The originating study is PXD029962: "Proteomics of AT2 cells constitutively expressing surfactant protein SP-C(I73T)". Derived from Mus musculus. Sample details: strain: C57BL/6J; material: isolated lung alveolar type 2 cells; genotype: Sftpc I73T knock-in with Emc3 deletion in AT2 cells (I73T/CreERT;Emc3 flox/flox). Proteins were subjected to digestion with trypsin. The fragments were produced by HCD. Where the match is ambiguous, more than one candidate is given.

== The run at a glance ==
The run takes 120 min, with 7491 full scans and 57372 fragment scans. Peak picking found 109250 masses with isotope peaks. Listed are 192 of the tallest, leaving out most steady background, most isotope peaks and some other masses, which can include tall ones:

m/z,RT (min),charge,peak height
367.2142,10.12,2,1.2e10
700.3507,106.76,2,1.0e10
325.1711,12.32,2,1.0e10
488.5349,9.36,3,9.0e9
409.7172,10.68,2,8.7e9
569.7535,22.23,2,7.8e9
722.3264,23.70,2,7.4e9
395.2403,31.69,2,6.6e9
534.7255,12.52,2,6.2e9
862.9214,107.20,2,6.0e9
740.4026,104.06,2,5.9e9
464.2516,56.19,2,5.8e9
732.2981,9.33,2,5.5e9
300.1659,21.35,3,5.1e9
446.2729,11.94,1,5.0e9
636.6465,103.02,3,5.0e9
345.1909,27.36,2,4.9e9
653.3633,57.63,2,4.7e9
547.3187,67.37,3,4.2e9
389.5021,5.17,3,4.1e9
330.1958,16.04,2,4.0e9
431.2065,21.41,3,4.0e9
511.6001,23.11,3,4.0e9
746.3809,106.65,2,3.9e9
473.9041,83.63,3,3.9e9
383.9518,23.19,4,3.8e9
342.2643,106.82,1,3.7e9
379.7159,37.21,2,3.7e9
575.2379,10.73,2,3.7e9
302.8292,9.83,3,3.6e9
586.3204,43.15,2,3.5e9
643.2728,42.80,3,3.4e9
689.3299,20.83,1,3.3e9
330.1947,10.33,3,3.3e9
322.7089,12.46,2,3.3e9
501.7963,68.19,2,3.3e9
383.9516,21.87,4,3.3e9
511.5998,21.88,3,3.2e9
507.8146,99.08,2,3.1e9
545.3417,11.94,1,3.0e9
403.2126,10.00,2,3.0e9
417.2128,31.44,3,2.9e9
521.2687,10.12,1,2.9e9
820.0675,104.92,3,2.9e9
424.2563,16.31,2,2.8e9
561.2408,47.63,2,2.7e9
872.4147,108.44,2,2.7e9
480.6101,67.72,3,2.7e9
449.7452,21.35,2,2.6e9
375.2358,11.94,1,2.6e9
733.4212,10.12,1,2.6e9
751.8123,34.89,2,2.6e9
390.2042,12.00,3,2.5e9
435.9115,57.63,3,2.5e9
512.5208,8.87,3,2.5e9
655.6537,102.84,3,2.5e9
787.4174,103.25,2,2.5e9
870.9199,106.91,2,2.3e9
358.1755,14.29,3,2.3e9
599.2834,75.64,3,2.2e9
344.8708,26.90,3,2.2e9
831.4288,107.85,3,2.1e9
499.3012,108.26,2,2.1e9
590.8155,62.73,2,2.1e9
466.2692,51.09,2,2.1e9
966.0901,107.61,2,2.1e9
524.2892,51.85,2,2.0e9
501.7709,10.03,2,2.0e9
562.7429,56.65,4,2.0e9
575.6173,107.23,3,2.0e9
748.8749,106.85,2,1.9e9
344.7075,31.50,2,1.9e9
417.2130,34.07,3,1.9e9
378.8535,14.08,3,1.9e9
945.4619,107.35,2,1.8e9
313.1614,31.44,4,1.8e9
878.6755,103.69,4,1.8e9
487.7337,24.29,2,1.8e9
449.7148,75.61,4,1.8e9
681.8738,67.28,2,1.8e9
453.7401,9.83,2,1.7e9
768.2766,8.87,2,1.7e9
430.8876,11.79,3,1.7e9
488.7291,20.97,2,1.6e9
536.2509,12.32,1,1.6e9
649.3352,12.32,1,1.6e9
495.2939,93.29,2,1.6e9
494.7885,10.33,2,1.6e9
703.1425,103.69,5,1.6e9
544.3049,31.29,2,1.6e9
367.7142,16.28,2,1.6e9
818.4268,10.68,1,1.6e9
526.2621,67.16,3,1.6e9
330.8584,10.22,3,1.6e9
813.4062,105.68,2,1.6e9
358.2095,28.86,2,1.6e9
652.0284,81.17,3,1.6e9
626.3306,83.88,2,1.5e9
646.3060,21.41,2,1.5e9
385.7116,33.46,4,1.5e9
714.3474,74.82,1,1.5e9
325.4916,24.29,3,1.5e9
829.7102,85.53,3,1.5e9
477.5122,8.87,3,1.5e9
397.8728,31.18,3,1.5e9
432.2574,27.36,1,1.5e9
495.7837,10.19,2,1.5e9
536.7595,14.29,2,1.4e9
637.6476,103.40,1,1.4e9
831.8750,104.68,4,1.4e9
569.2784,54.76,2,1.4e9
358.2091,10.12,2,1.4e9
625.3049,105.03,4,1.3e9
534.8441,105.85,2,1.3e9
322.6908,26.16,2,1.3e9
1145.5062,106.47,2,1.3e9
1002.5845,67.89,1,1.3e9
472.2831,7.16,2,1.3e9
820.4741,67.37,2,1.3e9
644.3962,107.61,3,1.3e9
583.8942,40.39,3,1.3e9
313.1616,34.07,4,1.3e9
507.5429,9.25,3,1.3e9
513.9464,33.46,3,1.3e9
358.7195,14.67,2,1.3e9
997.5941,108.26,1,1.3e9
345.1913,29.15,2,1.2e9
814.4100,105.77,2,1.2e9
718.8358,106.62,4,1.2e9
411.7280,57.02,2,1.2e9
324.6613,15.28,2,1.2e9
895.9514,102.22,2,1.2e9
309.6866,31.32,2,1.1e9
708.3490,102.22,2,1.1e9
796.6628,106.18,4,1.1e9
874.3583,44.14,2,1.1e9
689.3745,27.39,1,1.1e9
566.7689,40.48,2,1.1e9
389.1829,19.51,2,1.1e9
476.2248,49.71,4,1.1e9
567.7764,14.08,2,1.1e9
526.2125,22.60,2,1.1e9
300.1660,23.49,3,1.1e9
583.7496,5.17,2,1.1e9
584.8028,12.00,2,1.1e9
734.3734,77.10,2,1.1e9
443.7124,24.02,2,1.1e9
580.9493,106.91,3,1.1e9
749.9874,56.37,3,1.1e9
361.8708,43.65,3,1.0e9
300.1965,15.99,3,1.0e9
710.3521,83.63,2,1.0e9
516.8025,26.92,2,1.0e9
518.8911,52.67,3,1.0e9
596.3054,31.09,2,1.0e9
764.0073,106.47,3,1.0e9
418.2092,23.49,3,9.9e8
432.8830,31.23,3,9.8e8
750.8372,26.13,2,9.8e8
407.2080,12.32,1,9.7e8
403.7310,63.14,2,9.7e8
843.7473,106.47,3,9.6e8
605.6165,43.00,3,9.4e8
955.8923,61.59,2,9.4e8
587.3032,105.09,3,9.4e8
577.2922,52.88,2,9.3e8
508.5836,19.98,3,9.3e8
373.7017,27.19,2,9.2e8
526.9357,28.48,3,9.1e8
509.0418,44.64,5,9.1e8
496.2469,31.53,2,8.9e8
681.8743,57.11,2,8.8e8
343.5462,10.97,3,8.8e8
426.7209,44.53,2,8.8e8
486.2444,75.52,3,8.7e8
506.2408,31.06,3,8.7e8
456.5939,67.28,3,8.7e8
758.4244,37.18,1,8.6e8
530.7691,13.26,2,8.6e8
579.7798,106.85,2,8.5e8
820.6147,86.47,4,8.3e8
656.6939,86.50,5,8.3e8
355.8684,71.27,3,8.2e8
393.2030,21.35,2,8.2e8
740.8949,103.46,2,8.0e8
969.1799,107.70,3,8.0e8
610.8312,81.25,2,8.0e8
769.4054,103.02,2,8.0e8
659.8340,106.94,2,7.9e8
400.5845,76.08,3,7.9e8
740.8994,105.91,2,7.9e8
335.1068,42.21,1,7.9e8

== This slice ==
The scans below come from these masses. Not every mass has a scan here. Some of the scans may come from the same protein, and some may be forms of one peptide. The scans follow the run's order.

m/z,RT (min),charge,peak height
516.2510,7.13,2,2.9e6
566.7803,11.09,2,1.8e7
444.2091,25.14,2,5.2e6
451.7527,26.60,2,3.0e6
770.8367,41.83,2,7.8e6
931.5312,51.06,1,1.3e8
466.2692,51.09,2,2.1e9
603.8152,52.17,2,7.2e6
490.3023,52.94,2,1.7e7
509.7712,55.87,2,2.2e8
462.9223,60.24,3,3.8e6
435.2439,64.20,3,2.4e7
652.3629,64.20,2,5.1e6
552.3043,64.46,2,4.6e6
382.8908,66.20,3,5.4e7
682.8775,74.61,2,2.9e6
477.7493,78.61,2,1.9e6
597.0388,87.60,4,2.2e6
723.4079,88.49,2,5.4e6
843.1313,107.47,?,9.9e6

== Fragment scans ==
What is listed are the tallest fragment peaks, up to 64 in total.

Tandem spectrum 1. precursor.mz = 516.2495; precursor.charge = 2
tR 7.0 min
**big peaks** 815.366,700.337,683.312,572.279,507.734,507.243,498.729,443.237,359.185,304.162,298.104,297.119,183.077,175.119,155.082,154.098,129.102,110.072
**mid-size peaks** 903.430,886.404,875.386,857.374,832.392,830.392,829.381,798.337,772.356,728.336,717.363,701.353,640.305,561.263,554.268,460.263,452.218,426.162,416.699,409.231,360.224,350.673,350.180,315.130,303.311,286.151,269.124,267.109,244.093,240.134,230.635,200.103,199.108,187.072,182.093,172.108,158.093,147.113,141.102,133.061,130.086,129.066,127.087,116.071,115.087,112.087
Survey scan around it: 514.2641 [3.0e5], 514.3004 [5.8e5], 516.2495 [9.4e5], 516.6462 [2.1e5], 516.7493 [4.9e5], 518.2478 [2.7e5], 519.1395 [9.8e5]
Suggested sequence: QADQERER (99%)
Protein: Leucine-rich repeat-containing protein 59 (Lrrc59, Q922Q8)
Peaks accounted for: 112.087 imm. R-NH3; 158.093 y1-NH3; 172.108 a2; 175.119 y1; 182.093 b2-H2O; 183.077 b2-NH3; 187.072 internal AD; 200.103 b2; 244.093 internal DQ; 286.151 y2-H2O; 297.119 b3-H2O; 298.104 b3-NH3; 304.162 y2; 315.130 b3; 350.180 y5-H2O++; 350.673 y5-NH3++; 359.185 y5++; 416.699 y6++; 426.162 b4-NH3; 443.237 y3-NH3; 452.218 y7++; 460.263 y3; 507.243 precursor-H2O++; 507.734 precursor-NH3++; 572.279 y4-NH3; 700.337 y5-NH3; 717.363 y5; 728.336 b6; 815.366 y6-NH3; 829.381 a7; 830.392 a7 13C; 832.392 y6; 857.374 b7; 886.404 y7-NH3; 903.430 y7

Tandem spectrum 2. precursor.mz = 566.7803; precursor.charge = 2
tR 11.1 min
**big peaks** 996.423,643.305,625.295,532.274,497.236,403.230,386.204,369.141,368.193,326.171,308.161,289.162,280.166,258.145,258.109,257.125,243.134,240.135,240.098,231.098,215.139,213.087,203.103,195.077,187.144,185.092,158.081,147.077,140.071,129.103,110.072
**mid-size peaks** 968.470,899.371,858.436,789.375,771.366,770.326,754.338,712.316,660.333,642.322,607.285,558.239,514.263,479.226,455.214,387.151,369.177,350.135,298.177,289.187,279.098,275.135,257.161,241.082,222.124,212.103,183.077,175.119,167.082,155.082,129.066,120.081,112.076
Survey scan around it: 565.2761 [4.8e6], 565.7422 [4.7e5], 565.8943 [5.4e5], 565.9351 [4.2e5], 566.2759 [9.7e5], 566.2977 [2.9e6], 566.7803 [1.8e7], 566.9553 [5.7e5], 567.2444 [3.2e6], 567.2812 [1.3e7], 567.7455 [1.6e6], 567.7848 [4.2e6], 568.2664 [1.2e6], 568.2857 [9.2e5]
Suggested sequence: ETIEQEKQAG (99%)
Protein: Thymosin beta-4 (Tmsb4x, P20065)
Peaks accounted for: 129.066 y2-H2O; 147.077 y2; 203.103 a2; 213.087 b2-H2O; 231.098 b2; 257.125 y3-H2O; 258.109 y3-NH3; 275.135 y3; 326.171 b3-H2O; 369.141 internal EQE-H2O; 386.204 y4-NH3; 387.151 internal EQE; 403.230 y4; 455.214 b4-H2O; 514.263 y5-H2O; 532.274 y5; 642.322 y6-H2O; 643.305 y6-NH3; 660.333 y6; 712.316 b6-H2O; 771.366 y7-H2O; 789.375 y7; 968.470 b8-H2O

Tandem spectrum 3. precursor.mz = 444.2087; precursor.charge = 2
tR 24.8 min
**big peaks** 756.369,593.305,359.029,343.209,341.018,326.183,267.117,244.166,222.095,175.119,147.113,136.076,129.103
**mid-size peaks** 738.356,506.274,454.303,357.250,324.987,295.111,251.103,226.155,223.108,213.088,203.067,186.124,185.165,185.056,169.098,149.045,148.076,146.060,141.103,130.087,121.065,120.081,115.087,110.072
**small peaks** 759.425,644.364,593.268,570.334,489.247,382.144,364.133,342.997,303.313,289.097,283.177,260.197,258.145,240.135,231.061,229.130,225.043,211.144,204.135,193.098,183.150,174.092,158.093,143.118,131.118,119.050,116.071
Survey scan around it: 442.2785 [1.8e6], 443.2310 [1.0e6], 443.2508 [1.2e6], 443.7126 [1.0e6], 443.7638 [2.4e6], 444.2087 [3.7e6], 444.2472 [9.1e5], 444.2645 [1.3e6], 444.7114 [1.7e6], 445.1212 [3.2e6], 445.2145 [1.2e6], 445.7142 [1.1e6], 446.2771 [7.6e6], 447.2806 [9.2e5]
Suggested sequence: MYSYPAR (99%)
Protein: Heterogeneous nuclear ribonucleoproteins C1/C2 (Hnrnpc, Q9Z204)
Peaks accounted for: 136.076 imm. Y; 141.103 internal PA-CO; 158.093 y1-NH3; 169.098 internal PA; 175.119 y1; 223.108 internal YS-CO; 229.130 y2-NH3; 251.103 internal YS; 267.117 a2; 295.111 b2; 326.183 y3-NH3; 343.209 y3; 364.133 b3-H2O; 382.144 b3; 489.247 y4-NH3; 506.274 y4; 593.305 y5; 738.356 y6-H2O; 756.369 y6

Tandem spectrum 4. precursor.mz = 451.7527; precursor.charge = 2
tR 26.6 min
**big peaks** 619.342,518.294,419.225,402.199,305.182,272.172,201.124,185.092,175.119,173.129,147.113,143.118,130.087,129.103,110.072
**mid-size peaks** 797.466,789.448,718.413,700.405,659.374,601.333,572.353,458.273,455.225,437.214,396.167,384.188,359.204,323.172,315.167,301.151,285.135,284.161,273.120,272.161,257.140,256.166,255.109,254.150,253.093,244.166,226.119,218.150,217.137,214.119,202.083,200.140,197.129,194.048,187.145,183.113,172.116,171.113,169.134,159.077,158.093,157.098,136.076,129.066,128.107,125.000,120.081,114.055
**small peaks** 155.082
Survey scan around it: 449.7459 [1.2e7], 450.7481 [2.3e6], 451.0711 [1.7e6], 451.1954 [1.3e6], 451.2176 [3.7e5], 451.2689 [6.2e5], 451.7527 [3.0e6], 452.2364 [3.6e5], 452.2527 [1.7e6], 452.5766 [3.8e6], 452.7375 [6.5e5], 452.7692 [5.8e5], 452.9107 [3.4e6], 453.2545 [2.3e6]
Suggested sequence: [+42.0106]-AAVTVNSAK (99%)
Protein: 5-formyltetrahydrofolate cyclo-ligase (Mthfs, Q9D110)
Peaks accounted for: 114.055 b1; 129.103 y1-H2O; 130.087 y1-NH3; 143.118 internal AV-CO; 147.113 y1; 157.098 a2; 159.077 internal SA; 171.113 internal AV; 185.092 b2; 200.140 y2-H2O; 201.124 y2-NH3; 202.083 internal NS; 214.119 internal VN; 218.150 y2; 254.150 internal AVT-H2O; 255.109 internal NSA-H2O; 256.166 a3; 272.161 internal AVT; 273.120 internal NSA; 284.161 b3; 301.151 internal VNS; 305.182 y3; 315.167 internal TVN; 402.199 y4-NH3; 419.225 y4; 518.294 y5; 601.333 y6-H2O; 619.342 y6; 700.405 y7-H2O; 718.413 y7; 789.448 y8

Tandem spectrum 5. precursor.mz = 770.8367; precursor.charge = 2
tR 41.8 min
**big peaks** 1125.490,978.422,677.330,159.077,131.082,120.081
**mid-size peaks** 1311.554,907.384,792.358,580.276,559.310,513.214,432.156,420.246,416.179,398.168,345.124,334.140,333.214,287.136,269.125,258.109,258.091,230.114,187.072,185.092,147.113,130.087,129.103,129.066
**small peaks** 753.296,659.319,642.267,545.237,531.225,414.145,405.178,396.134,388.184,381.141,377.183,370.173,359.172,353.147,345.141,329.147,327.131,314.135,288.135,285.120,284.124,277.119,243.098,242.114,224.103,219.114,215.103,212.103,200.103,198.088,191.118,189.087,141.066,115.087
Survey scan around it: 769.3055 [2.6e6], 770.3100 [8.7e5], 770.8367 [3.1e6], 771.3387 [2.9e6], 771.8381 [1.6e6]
Suggested sequence: SAAGEFADDPC[+57.0215]SSVK (99%)
Protein: Catenin alpha-1 (Ctnna1, P26231)
Peaks accounted for: 120.081 imm. F; 129.066 internal AG; 129.103 y1-H2O; 130.087 y1-NH3; 131.082 a2; 141.066 b2-H2O; 147.113 y1; 159.077 b2; 187.072 internal GE; 191.118 internal FA-CO; 200.103 internal AAG; 212.103 b3-H2O; 219.114 internal FA; 230.114 b3; 258.091 internal PC[+57.0215]; 258.109 internal AGE; 269.125 b4-H2O; 277.119 internal EF; 287.136 b4; 329.147 internal AAGE; 333.214 y3; 334.140 internal GEF; 345.124 internal PC[+57.0215]S; 388.184 a5; 398.168 b5-H2O; 405.178 internal AGEF; 416.179 b5; 420.246 y4; 432.156 internal PC[+57.0215]SS; 531.225 internal PC[+57.0215]SSV; 545.237 b6-H2O; 580.276 y5; 659.319 y6-H2O; 677.330 y6; 792.358 y7; 907.384 y8; 978.422 y9; 1125.490 y10; 1311.554 y12

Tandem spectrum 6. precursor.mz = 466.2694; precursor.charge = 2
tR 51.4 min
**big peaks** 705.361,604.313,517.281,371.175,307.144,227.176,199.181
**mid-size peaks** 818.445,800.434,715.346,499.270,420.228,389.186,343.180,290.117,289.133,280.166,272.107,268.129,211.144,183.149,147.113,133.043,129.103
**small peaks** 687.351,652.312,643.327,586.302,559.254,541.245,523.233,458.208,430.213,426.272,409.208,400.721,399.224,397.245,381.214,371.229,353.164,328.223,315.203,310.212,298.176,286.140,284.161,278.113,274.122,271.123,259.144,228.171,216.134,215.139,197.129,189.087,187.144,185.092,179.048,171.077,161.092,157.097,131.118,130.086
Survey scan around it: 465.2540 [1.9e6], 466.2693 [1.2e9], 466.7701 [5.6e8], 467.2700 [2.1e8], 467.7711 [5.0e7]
Suggested sequence: ILTSPLC[+57.0215]K (99%)
Protein: Uteroglobin (Scgb1a1, Q06318)
Peaks accounted for: 129.103 y1-H2O; 130.086 y1-NH3; 133.043 imm. C(cam); 147.113 y1; 157.097 internal SP-CO; 161.092 internal TS-CO; 171.077 internal TS-H2O; 183.149 internal PL-CO; 185.092 internal SP; 187.144 internal LT-CO; 189.087 internal TS; 197.129 internal LT-H2O; 199.181 a2; 211.144 internal PL; 215.139 internal LT; 227.176 b2; 259.144 y4++; 268.129 internal TSP-H2O; 274.122 internal LC[+57.0215]; 280.166 internal SPL-H2O; 286.140 internal TSP; 289.133 y2-H2O; 290.117 y2-NH3; 298.176 internal SPL; 307.144 y2; 310.212 b3-H2O; 328.223 b3; 371.175 internal PLC[+57.0215]; 397.245 b4-H2O; 399.224 internal LTSP; 400.721 y7-H2O++; 420.228 y3; 458.208 internal SPLC[+57.0215]; 499.270 y4-H2O; 517.281 y4; 586.302 y5-H2O; 604.313 y5; 687.351 y6-H2O; 705.361 y6; 800.434 y7-H2O; 818.445 y7

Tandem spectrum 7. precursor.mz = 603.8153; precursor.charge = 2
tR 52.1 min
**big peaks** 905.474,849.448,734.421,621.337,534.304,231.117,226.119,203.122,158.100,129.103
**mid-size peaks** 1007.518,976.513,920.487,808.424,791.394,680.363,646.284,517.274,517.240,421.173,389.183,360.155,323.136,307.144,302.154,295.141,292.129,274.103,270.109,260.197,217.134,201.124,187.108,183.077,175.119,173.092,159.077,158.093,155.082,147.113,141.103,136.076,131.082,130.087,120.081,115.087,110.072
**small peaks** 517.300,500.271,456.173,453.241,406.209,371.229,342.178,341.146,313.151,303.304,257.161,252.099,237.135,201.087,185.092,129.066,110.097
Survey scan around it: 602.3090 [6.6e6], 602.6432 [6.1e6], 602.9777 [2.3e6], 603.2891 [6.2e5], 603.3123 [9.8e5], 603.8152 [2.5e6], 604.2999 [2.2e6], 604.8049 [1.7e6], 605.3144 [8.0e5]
Suggested sequence: MVAPQYQELK (99%)
Protein: Pirin (Pir, Q9D711)
Peaks accounted for: 129.103 y1-H2O; 130.087 y1-NH3; 136.076 imm. Y; 147.113 y1; 203.122 a2; 231.117 b2; 260.197 y2; 302.154 b3; 371.229 y3-H2O; 389.183 internal PQY; 421.173 internal YQE; 453.241 y7++; 500.271 y4-NH3; 517.240 internal PQYQ; 517.300 y4; 646.284 internal PQYQE; 680.363 y5; 791.394 y6-NH3; 808.424 y6; 905.474 y7; 976.513 y8

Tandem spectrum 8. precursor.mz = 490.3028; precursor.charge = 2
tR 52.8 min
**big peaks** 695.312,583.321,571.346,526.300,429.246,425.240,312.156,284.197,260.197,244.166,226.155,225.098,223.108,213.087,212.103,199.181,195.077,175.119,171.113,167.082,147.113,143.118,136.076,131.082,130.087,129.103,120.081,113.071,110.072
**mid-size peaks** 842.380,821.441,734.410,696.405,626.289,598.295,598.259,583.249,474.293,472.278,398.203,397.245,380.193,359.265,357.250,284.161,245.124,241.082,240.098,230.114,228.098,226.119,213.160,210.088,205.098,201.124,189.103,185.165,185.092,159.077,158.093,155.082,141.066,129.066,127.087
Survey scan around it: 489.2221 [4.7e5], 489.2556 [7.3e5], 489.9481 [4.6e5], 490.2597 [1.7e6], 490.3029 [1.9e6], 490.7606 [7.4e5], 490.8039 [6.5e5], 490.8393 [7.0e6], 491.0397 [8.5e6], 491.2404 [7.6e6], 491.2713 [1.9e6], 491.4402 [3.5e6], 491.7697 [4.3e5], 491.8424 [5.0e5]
Suggested sequence: AVLLGPPGAGK (99%)
Protein: Adenylate kinase 2, mitochondrial (Ak2, Q9WTP6)
Peaks accounted for: 129.103 y1-H2O; 130.087 y1-NH3; 143.118 a2; 147.113 y1; 171.113 b2; 226.119 internal PGA; 284.197 b3; 380.193 internal PPGAG; 429.246 y5; 526.300 y6; 583.321 y7; 696.405 y8

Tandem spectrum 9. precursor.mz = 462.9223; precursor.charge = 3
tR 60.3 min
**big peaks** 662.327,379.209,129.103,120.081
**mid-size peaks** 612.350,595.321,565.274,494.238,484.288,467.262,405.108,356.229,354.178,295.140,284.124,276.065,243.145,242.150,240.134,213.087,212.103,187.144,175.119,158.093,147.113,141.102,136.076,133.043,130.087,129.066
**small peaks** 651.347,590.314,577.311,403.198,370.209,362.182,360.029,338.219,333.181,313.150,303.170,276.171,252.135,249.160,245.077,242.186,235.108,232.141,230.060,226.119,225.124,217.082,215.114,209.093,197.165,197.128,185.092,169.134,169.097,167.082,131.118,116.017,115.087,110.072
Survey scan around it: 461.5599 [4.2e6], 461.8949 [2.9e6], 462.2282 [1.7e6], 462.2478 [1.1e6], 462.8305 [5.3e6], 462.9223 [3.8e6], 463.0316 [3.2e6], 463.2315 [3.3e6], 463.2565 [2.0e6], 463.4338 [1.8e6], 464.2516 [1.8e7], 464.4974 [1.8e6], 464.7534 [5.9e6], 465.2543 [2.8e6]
Suggested sequence: NKLQQLPADFGR (99%)
Protein: Leucine-rich repeat-containing protein 59 (Lrrc59, Q922Q8)
Peaks accounted for: 120.081 imm. F; 158.093 y1-NH3; 175.119 y1; 215.114 y2-NH3; 226.119 b2-NH3; 232.141 y2; 243.145 b2; 284.124 internal PAD; 338.219 b3-H2O; 356.229 b3; 362.182 y3-NH3; 370.209 internal LQQ; 379.209 y3; 467.262 b4-NH3; 484.288 b4; 494.238 y4; 565.274 y5; 595.321 b5-NH3; 612.350 b5; 662.327 y6

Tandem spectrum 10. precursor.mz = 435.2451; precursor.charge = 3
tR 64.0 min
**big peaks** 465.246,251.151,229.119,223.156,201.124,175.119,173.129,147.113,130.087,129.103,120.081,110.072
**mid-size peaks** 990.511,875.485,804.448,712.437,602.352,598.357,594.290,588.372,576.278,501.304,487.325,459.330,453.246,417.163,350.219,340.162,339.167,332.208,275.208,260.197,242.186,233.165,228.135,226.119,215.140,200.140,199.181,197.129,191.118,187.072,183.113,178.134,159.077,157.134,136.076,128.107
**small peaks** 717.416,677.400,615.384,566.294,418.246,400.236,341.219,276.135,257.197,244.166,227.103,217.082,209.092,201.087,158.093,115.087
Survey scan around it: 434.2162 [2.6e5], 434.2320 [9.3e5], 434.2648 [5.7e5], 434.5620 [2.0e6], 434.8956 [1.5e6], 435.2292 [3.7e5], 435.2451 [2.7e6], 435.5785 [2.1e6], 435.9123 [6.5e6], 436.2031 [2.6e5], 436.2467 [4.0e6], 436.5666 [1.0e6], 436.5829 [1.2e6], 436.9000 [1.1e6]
Suggested sequence: SLLDASEEAIKK (99%)
Protein: Vinculin (Vcl, Q64727)
Peaks accounted for: 129.103 y1-H2O; 130.087 y1-NH3; 147.113 y1; 173.129 a2; 183.113 b2-H2O; 201.124 b2; 257.197 y2-H2O; 275.208 y2; 417.163 internal ASEE; 459.330 y4; 588.372 y5; 717.416 y6; 804.448 y7; 875.485 y8; 990.511 y9

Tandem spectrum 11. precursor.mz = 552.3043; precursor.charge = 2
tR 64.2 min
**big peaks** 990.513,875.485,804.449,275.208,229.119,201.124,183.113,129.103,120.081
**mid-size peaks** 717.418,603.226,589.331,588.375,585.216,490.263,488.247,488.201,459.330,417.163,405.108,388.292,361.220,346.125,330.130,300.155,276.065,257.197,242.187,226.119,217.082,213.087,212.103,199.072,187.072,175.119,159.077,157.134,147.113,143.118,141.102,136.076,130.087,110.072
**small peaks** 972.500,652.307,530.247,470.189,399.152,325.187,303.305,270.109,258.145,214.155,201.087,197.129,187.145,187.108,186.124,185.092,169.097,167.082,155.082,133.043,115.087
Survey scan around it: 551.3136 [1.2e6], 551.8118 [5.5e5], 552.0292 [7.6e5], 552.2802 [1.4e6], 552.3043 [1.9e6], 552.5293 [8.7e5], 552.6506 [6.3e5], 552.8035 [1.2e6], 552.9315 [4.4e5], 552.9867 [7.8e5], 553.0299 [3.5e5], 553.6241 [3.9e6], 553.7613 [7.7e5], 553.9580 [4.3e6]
Against scan 10, the neutral mass is about 200.12 Da lighter. Recurring here: that scan's y1, y2, y4, y5, y6, y7, y8 and y9.
Suggested sequence: LDASEEAIKK (99%)
Protein: Vinculin (Vcl, Q64727)
Peaks accounted for: 129.103 y1-H2O; 130.087 y1-NH3; 147.113 y1; 201.124 a2; 229.119 b2; 257.197 y2-H2O; 275.208 y2; 300.155 b3; 330.130 internal EEA; 346.125 internal SEE; 388.292 y3; 417.163 internal ASEE; 459.330 y4; 588.375 y5; 717.418 y6; 804.449 y7; 875.485 y8; 972.500 y9-H2O; 990.513 y9

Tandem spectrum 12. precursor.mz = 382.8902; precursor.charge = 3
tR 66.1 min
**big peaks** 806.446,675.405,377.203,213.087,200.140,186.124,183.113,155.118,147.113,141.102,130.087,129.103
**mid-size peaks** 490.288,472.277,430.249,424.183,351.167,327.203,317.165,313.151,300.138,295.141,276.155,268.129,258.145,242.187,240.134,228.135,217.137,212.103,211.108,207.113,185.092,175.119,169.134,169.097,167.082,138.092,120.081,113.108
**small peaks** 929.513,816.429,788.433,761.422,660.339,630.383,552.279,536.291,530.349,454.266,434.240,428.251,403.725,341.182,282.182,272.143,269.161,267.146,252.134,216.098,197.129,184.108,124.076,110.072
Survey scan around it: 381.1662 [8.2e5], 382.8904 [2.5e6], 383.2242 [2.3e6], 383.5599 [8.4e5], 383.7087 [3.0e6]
Suggested sequence: INIMK[+57.0215]LTEK (75%)
Protein: Uteroglobin (Scgb1a1, Q06318), if the peptide is right
Peaks accounted for: 129.103 y1-H2O; 130.087 y1-NH3; 147.113 y1; 200.140 a2; 211.108 b2-NH3; 228.135 b2; 258.145 y2-H2O; 276.155 y2; 377.203 y3; 403.725 y6++; 430.249 internal IMK[+57.0215]; 472.277 y4-H2O; 490.288 y4; 675.405 y5; 788.433 y6-H2O; 806.446 y6

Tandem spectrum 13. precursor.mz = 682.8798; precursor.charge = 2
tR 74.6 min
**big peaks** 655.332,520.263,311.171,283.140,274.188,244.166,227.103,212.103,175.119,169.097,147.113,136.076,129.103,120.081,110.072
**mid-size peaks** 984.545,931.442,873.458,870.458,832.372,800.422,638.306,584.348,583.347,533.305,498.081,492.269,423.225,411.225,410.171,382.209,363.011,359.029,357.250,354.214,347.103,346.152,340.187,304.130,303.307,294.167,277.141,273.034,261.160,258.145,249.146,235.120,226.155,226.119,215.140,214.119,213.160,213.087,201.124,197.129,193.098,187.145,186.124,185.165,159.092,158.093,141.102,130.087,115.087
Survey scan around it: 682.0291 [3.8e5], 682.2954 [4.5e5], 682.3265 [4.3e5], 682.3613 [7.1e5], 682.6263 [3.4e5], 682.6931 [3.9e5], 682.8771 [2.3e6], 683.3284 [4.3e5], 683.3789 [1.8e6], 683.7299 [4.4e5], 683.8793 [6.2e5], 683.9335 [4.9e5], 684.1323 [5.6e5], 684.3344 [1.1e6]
Suggested sequence: APNVLASEPEIPK (99%)
Protein: Adenylate kinase 2, mitochondrial (Ak2, Q9WTP6)
Peaks accounted for: 129.103 y1-H2O; 130.087 y1-NH3; 141.102 a2; 147.113 y1; 169.097 b2; 226.155 y2-H2O; 244.166 y2; 283.140 b3; 311.171 internal PNV; 340.187 internal PEI; 354.214 a4; 357.250 y3; 382.209 b4; 583.347 y5; 870.458 y8

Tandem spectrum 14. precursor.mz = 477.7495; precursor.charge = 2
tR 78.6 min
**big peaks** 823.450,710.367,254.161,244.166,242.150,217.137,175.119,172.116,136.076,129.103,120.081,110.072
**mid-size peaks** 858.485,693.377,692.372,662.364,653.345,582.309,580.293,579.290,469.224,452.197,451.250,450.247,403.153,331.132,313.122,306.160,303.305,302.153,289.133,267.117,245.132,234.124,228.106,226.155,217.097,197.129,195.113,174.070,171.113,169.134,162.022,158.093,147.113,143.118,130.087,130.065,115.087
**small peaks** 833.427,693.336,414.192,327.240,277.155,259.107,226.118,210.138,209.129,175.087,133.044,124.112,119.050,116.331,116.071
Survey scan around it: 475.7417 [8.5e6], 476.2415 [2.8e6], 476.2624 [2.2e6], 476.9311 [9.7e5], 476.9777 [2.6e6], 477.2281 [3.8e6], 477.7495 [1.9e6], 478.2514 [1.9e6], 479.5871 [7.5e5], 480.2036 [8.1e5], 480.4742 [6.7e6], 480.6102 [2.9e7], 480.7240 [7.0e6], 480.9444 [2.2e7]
Suggested sequence: MLGALYMR (99%)
Protein: Pre-mRNA-splicing factor 38A (Prpf38a, Q4FK66)
Peaks accounted for: 136.076 imm. Y; 143.118 internal LG-CO; 158.093 y1-NH3; 171.113 internal LG; 175.119 y1; 217.137 a2; 242.150 internal LGA; 245.132 b2; 277.155 internal LY; 289.133 y2-NH3; 302.153 b3; 306.160 y2; 452.197 y3-NH3; 469.224 y3; 582.309 y4; 653.345 y5; 693.336 y6-NH3; 710.367 y6; 823.450 y7

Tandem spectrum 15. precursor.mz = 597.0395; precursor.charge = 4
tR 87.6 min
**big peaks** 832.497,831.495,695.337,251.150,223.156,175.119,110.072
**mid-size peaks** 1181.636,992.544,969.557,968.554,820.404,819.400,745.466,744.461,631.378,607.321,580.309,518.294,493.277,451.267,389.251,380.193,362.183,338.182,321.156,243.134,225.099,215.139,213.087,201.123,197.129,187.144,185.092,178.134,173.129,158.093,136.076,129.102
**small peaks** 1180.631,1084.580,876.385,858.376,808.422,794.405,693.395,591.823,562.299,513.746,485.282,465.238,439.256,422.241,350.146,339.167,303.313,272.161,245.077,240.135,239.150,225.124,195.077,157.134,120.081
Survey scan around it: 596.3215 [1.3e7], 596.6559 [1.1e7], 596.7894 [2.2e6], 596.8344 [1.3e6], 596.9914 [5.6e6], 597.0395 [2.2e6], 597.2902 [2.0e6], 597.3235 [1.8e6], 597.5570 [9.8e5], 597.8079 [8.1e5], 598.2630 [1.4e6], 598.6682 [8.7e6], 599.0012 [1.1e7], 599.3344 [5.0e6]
Suggested sequence: not identified
Some peaks fit a peptide that may have been co-isolated: HLEINPDHSIIETLR/3 at m/z 596.32, with 175.119 y1; 251.150 b2; 380.193 b3; 389.251 y3; 493.277 b4; 518.294 y4; 607.321 b5; 631.378 y5; 744.461 y6; 819.400 b7; 831.495 y7; 968.554 y8; 1180.631 y10

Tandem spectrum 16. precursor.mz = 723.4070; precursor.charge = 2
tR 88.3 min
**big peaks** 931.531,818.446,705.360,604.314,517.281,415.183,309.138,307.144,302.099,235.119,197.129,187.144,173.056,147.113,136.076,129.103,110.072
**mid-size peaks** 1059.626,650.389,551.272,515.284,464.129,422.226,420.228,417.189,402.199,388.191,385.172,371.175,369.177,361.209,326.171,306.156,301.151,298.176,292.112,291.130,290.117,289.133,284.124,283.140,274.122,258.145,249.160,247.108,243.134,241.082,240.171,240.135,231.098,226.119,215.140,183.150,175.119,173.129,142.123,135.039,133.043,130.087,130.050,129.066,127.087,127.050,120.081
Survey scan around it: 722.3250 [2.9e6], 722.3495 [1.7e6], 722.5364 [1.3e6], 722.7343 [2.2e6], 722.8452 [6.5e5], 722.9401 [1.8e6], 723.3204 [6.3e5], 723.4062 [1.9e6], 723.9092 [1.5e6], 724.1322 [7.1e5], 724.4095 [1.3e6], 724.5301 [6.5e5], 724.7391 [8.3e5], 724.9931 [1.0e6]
Relative to scan 6, the neutral mass is about 514.28 Da heavier. Recurring here: scan 6's y1, y2, y3, y4, y5, y6 and y7.
Suggested sequence: [+43.0058]-LTEKILTSPLC[+57.0215]K (80%) / LTEK[+43.0058]ILTSPLC[+57.0215]K (5%)
The site of the modification is ambiguous.
Protein: Uteroglobin (Scgb1a1, Q06318)
Fragments explained for the first candidate: 129.103 a1; 130.087 y1-NH3; 133.043 imm. C(cam); 147.113 y1; 187.144 internal LT-CO; 197.129 internal LT-H2O; 215.140 internal LT; 231.098 internal TE; 240.135 b2-H2O; 258.145 b2; 274.122 internal LC[+57.0215]; 289.133 y2-H2O; 290.117 y2-NH3; 298.176 internal SPL; 307.144 y2; 369.177 b3-H2O; 371.175 internal PLC[+57.0215]; 420.228 y3; 515.284 b4; 517.281 y4; 604.314 y5; 705.360 y6; 818.446 y7; 931.531 y8; 1059.626 y9

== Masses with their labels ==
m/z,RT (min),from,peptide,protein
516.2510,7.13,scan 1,QADQERER,Lrrc59
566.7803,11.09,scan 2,ETIEQEKQAG,Tmsb4x
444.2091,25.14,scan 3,MYSYPAR,Hnrnpc
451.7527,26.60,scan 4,[+42.0106]-AAVTVNSAK,Mthfs
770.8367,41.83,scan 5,SAAGEFADDPC[+57.0215]SSVK,Ctnna1
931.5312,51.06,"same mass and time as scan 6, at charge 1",ILTSPLC[+57.0215]K,Scgb1a1
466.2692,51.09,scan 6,ILTSPLC[+57.0215]K,Scgb1a1
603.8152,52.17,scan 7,MVAPQYQELK,Pir
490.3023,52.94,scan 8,AVLLGPPGAGK,Ak2
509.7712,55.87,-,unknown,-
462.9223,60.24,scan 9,NKLQQLPADFGR,Lrrc59
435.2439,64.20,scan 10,SLLDASEEAIKK,Vcl
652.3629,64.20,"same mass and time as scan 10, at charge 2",SLLDASEEAIKK,Vcl
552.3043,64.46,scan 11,LDASEEAIKK,Vcl
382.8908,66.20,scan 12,INIMK[+57.0215]LTEK (uncertain),"Scgb1a1, if the peptide is right"
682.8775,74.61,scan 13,APNVLASEPEIPK,Ak2
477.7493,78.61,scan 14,MLGALYMR,Prpf38a
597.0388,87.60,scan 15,unknown,-
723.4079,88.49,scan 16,[+43.0058]-LTEKILTSPLC[+57.0215]K (site uncertain),Scgb1a1
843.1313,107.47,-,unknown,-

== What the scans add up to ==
- Scans 1 and 9: 2 peptides of Leucine-rich repeat-containing protein 59 (Lrrc59, Q922Q8). These scans cover residues 72-83 and 152-159 of its 307 residues.
- Scans 6 and 16: 2 peptides of Uteroglobin (Scgb1a1, Q06318). These scans cover residues 80-91 of its 96 residues. Scan 12 may belong here too.
- Scans 8 and 13: 2 peptides of Adenylate kinase 2, mitochondrial (Ak2, Q9WTP6). These scans cover residues 2-14 and 18-28 of its 239 residues.
- Scans 10 and 11: 2 peptides of Vinculin (Vcl, Q64727). These scans cover residues 721-732 of its 1066 residues.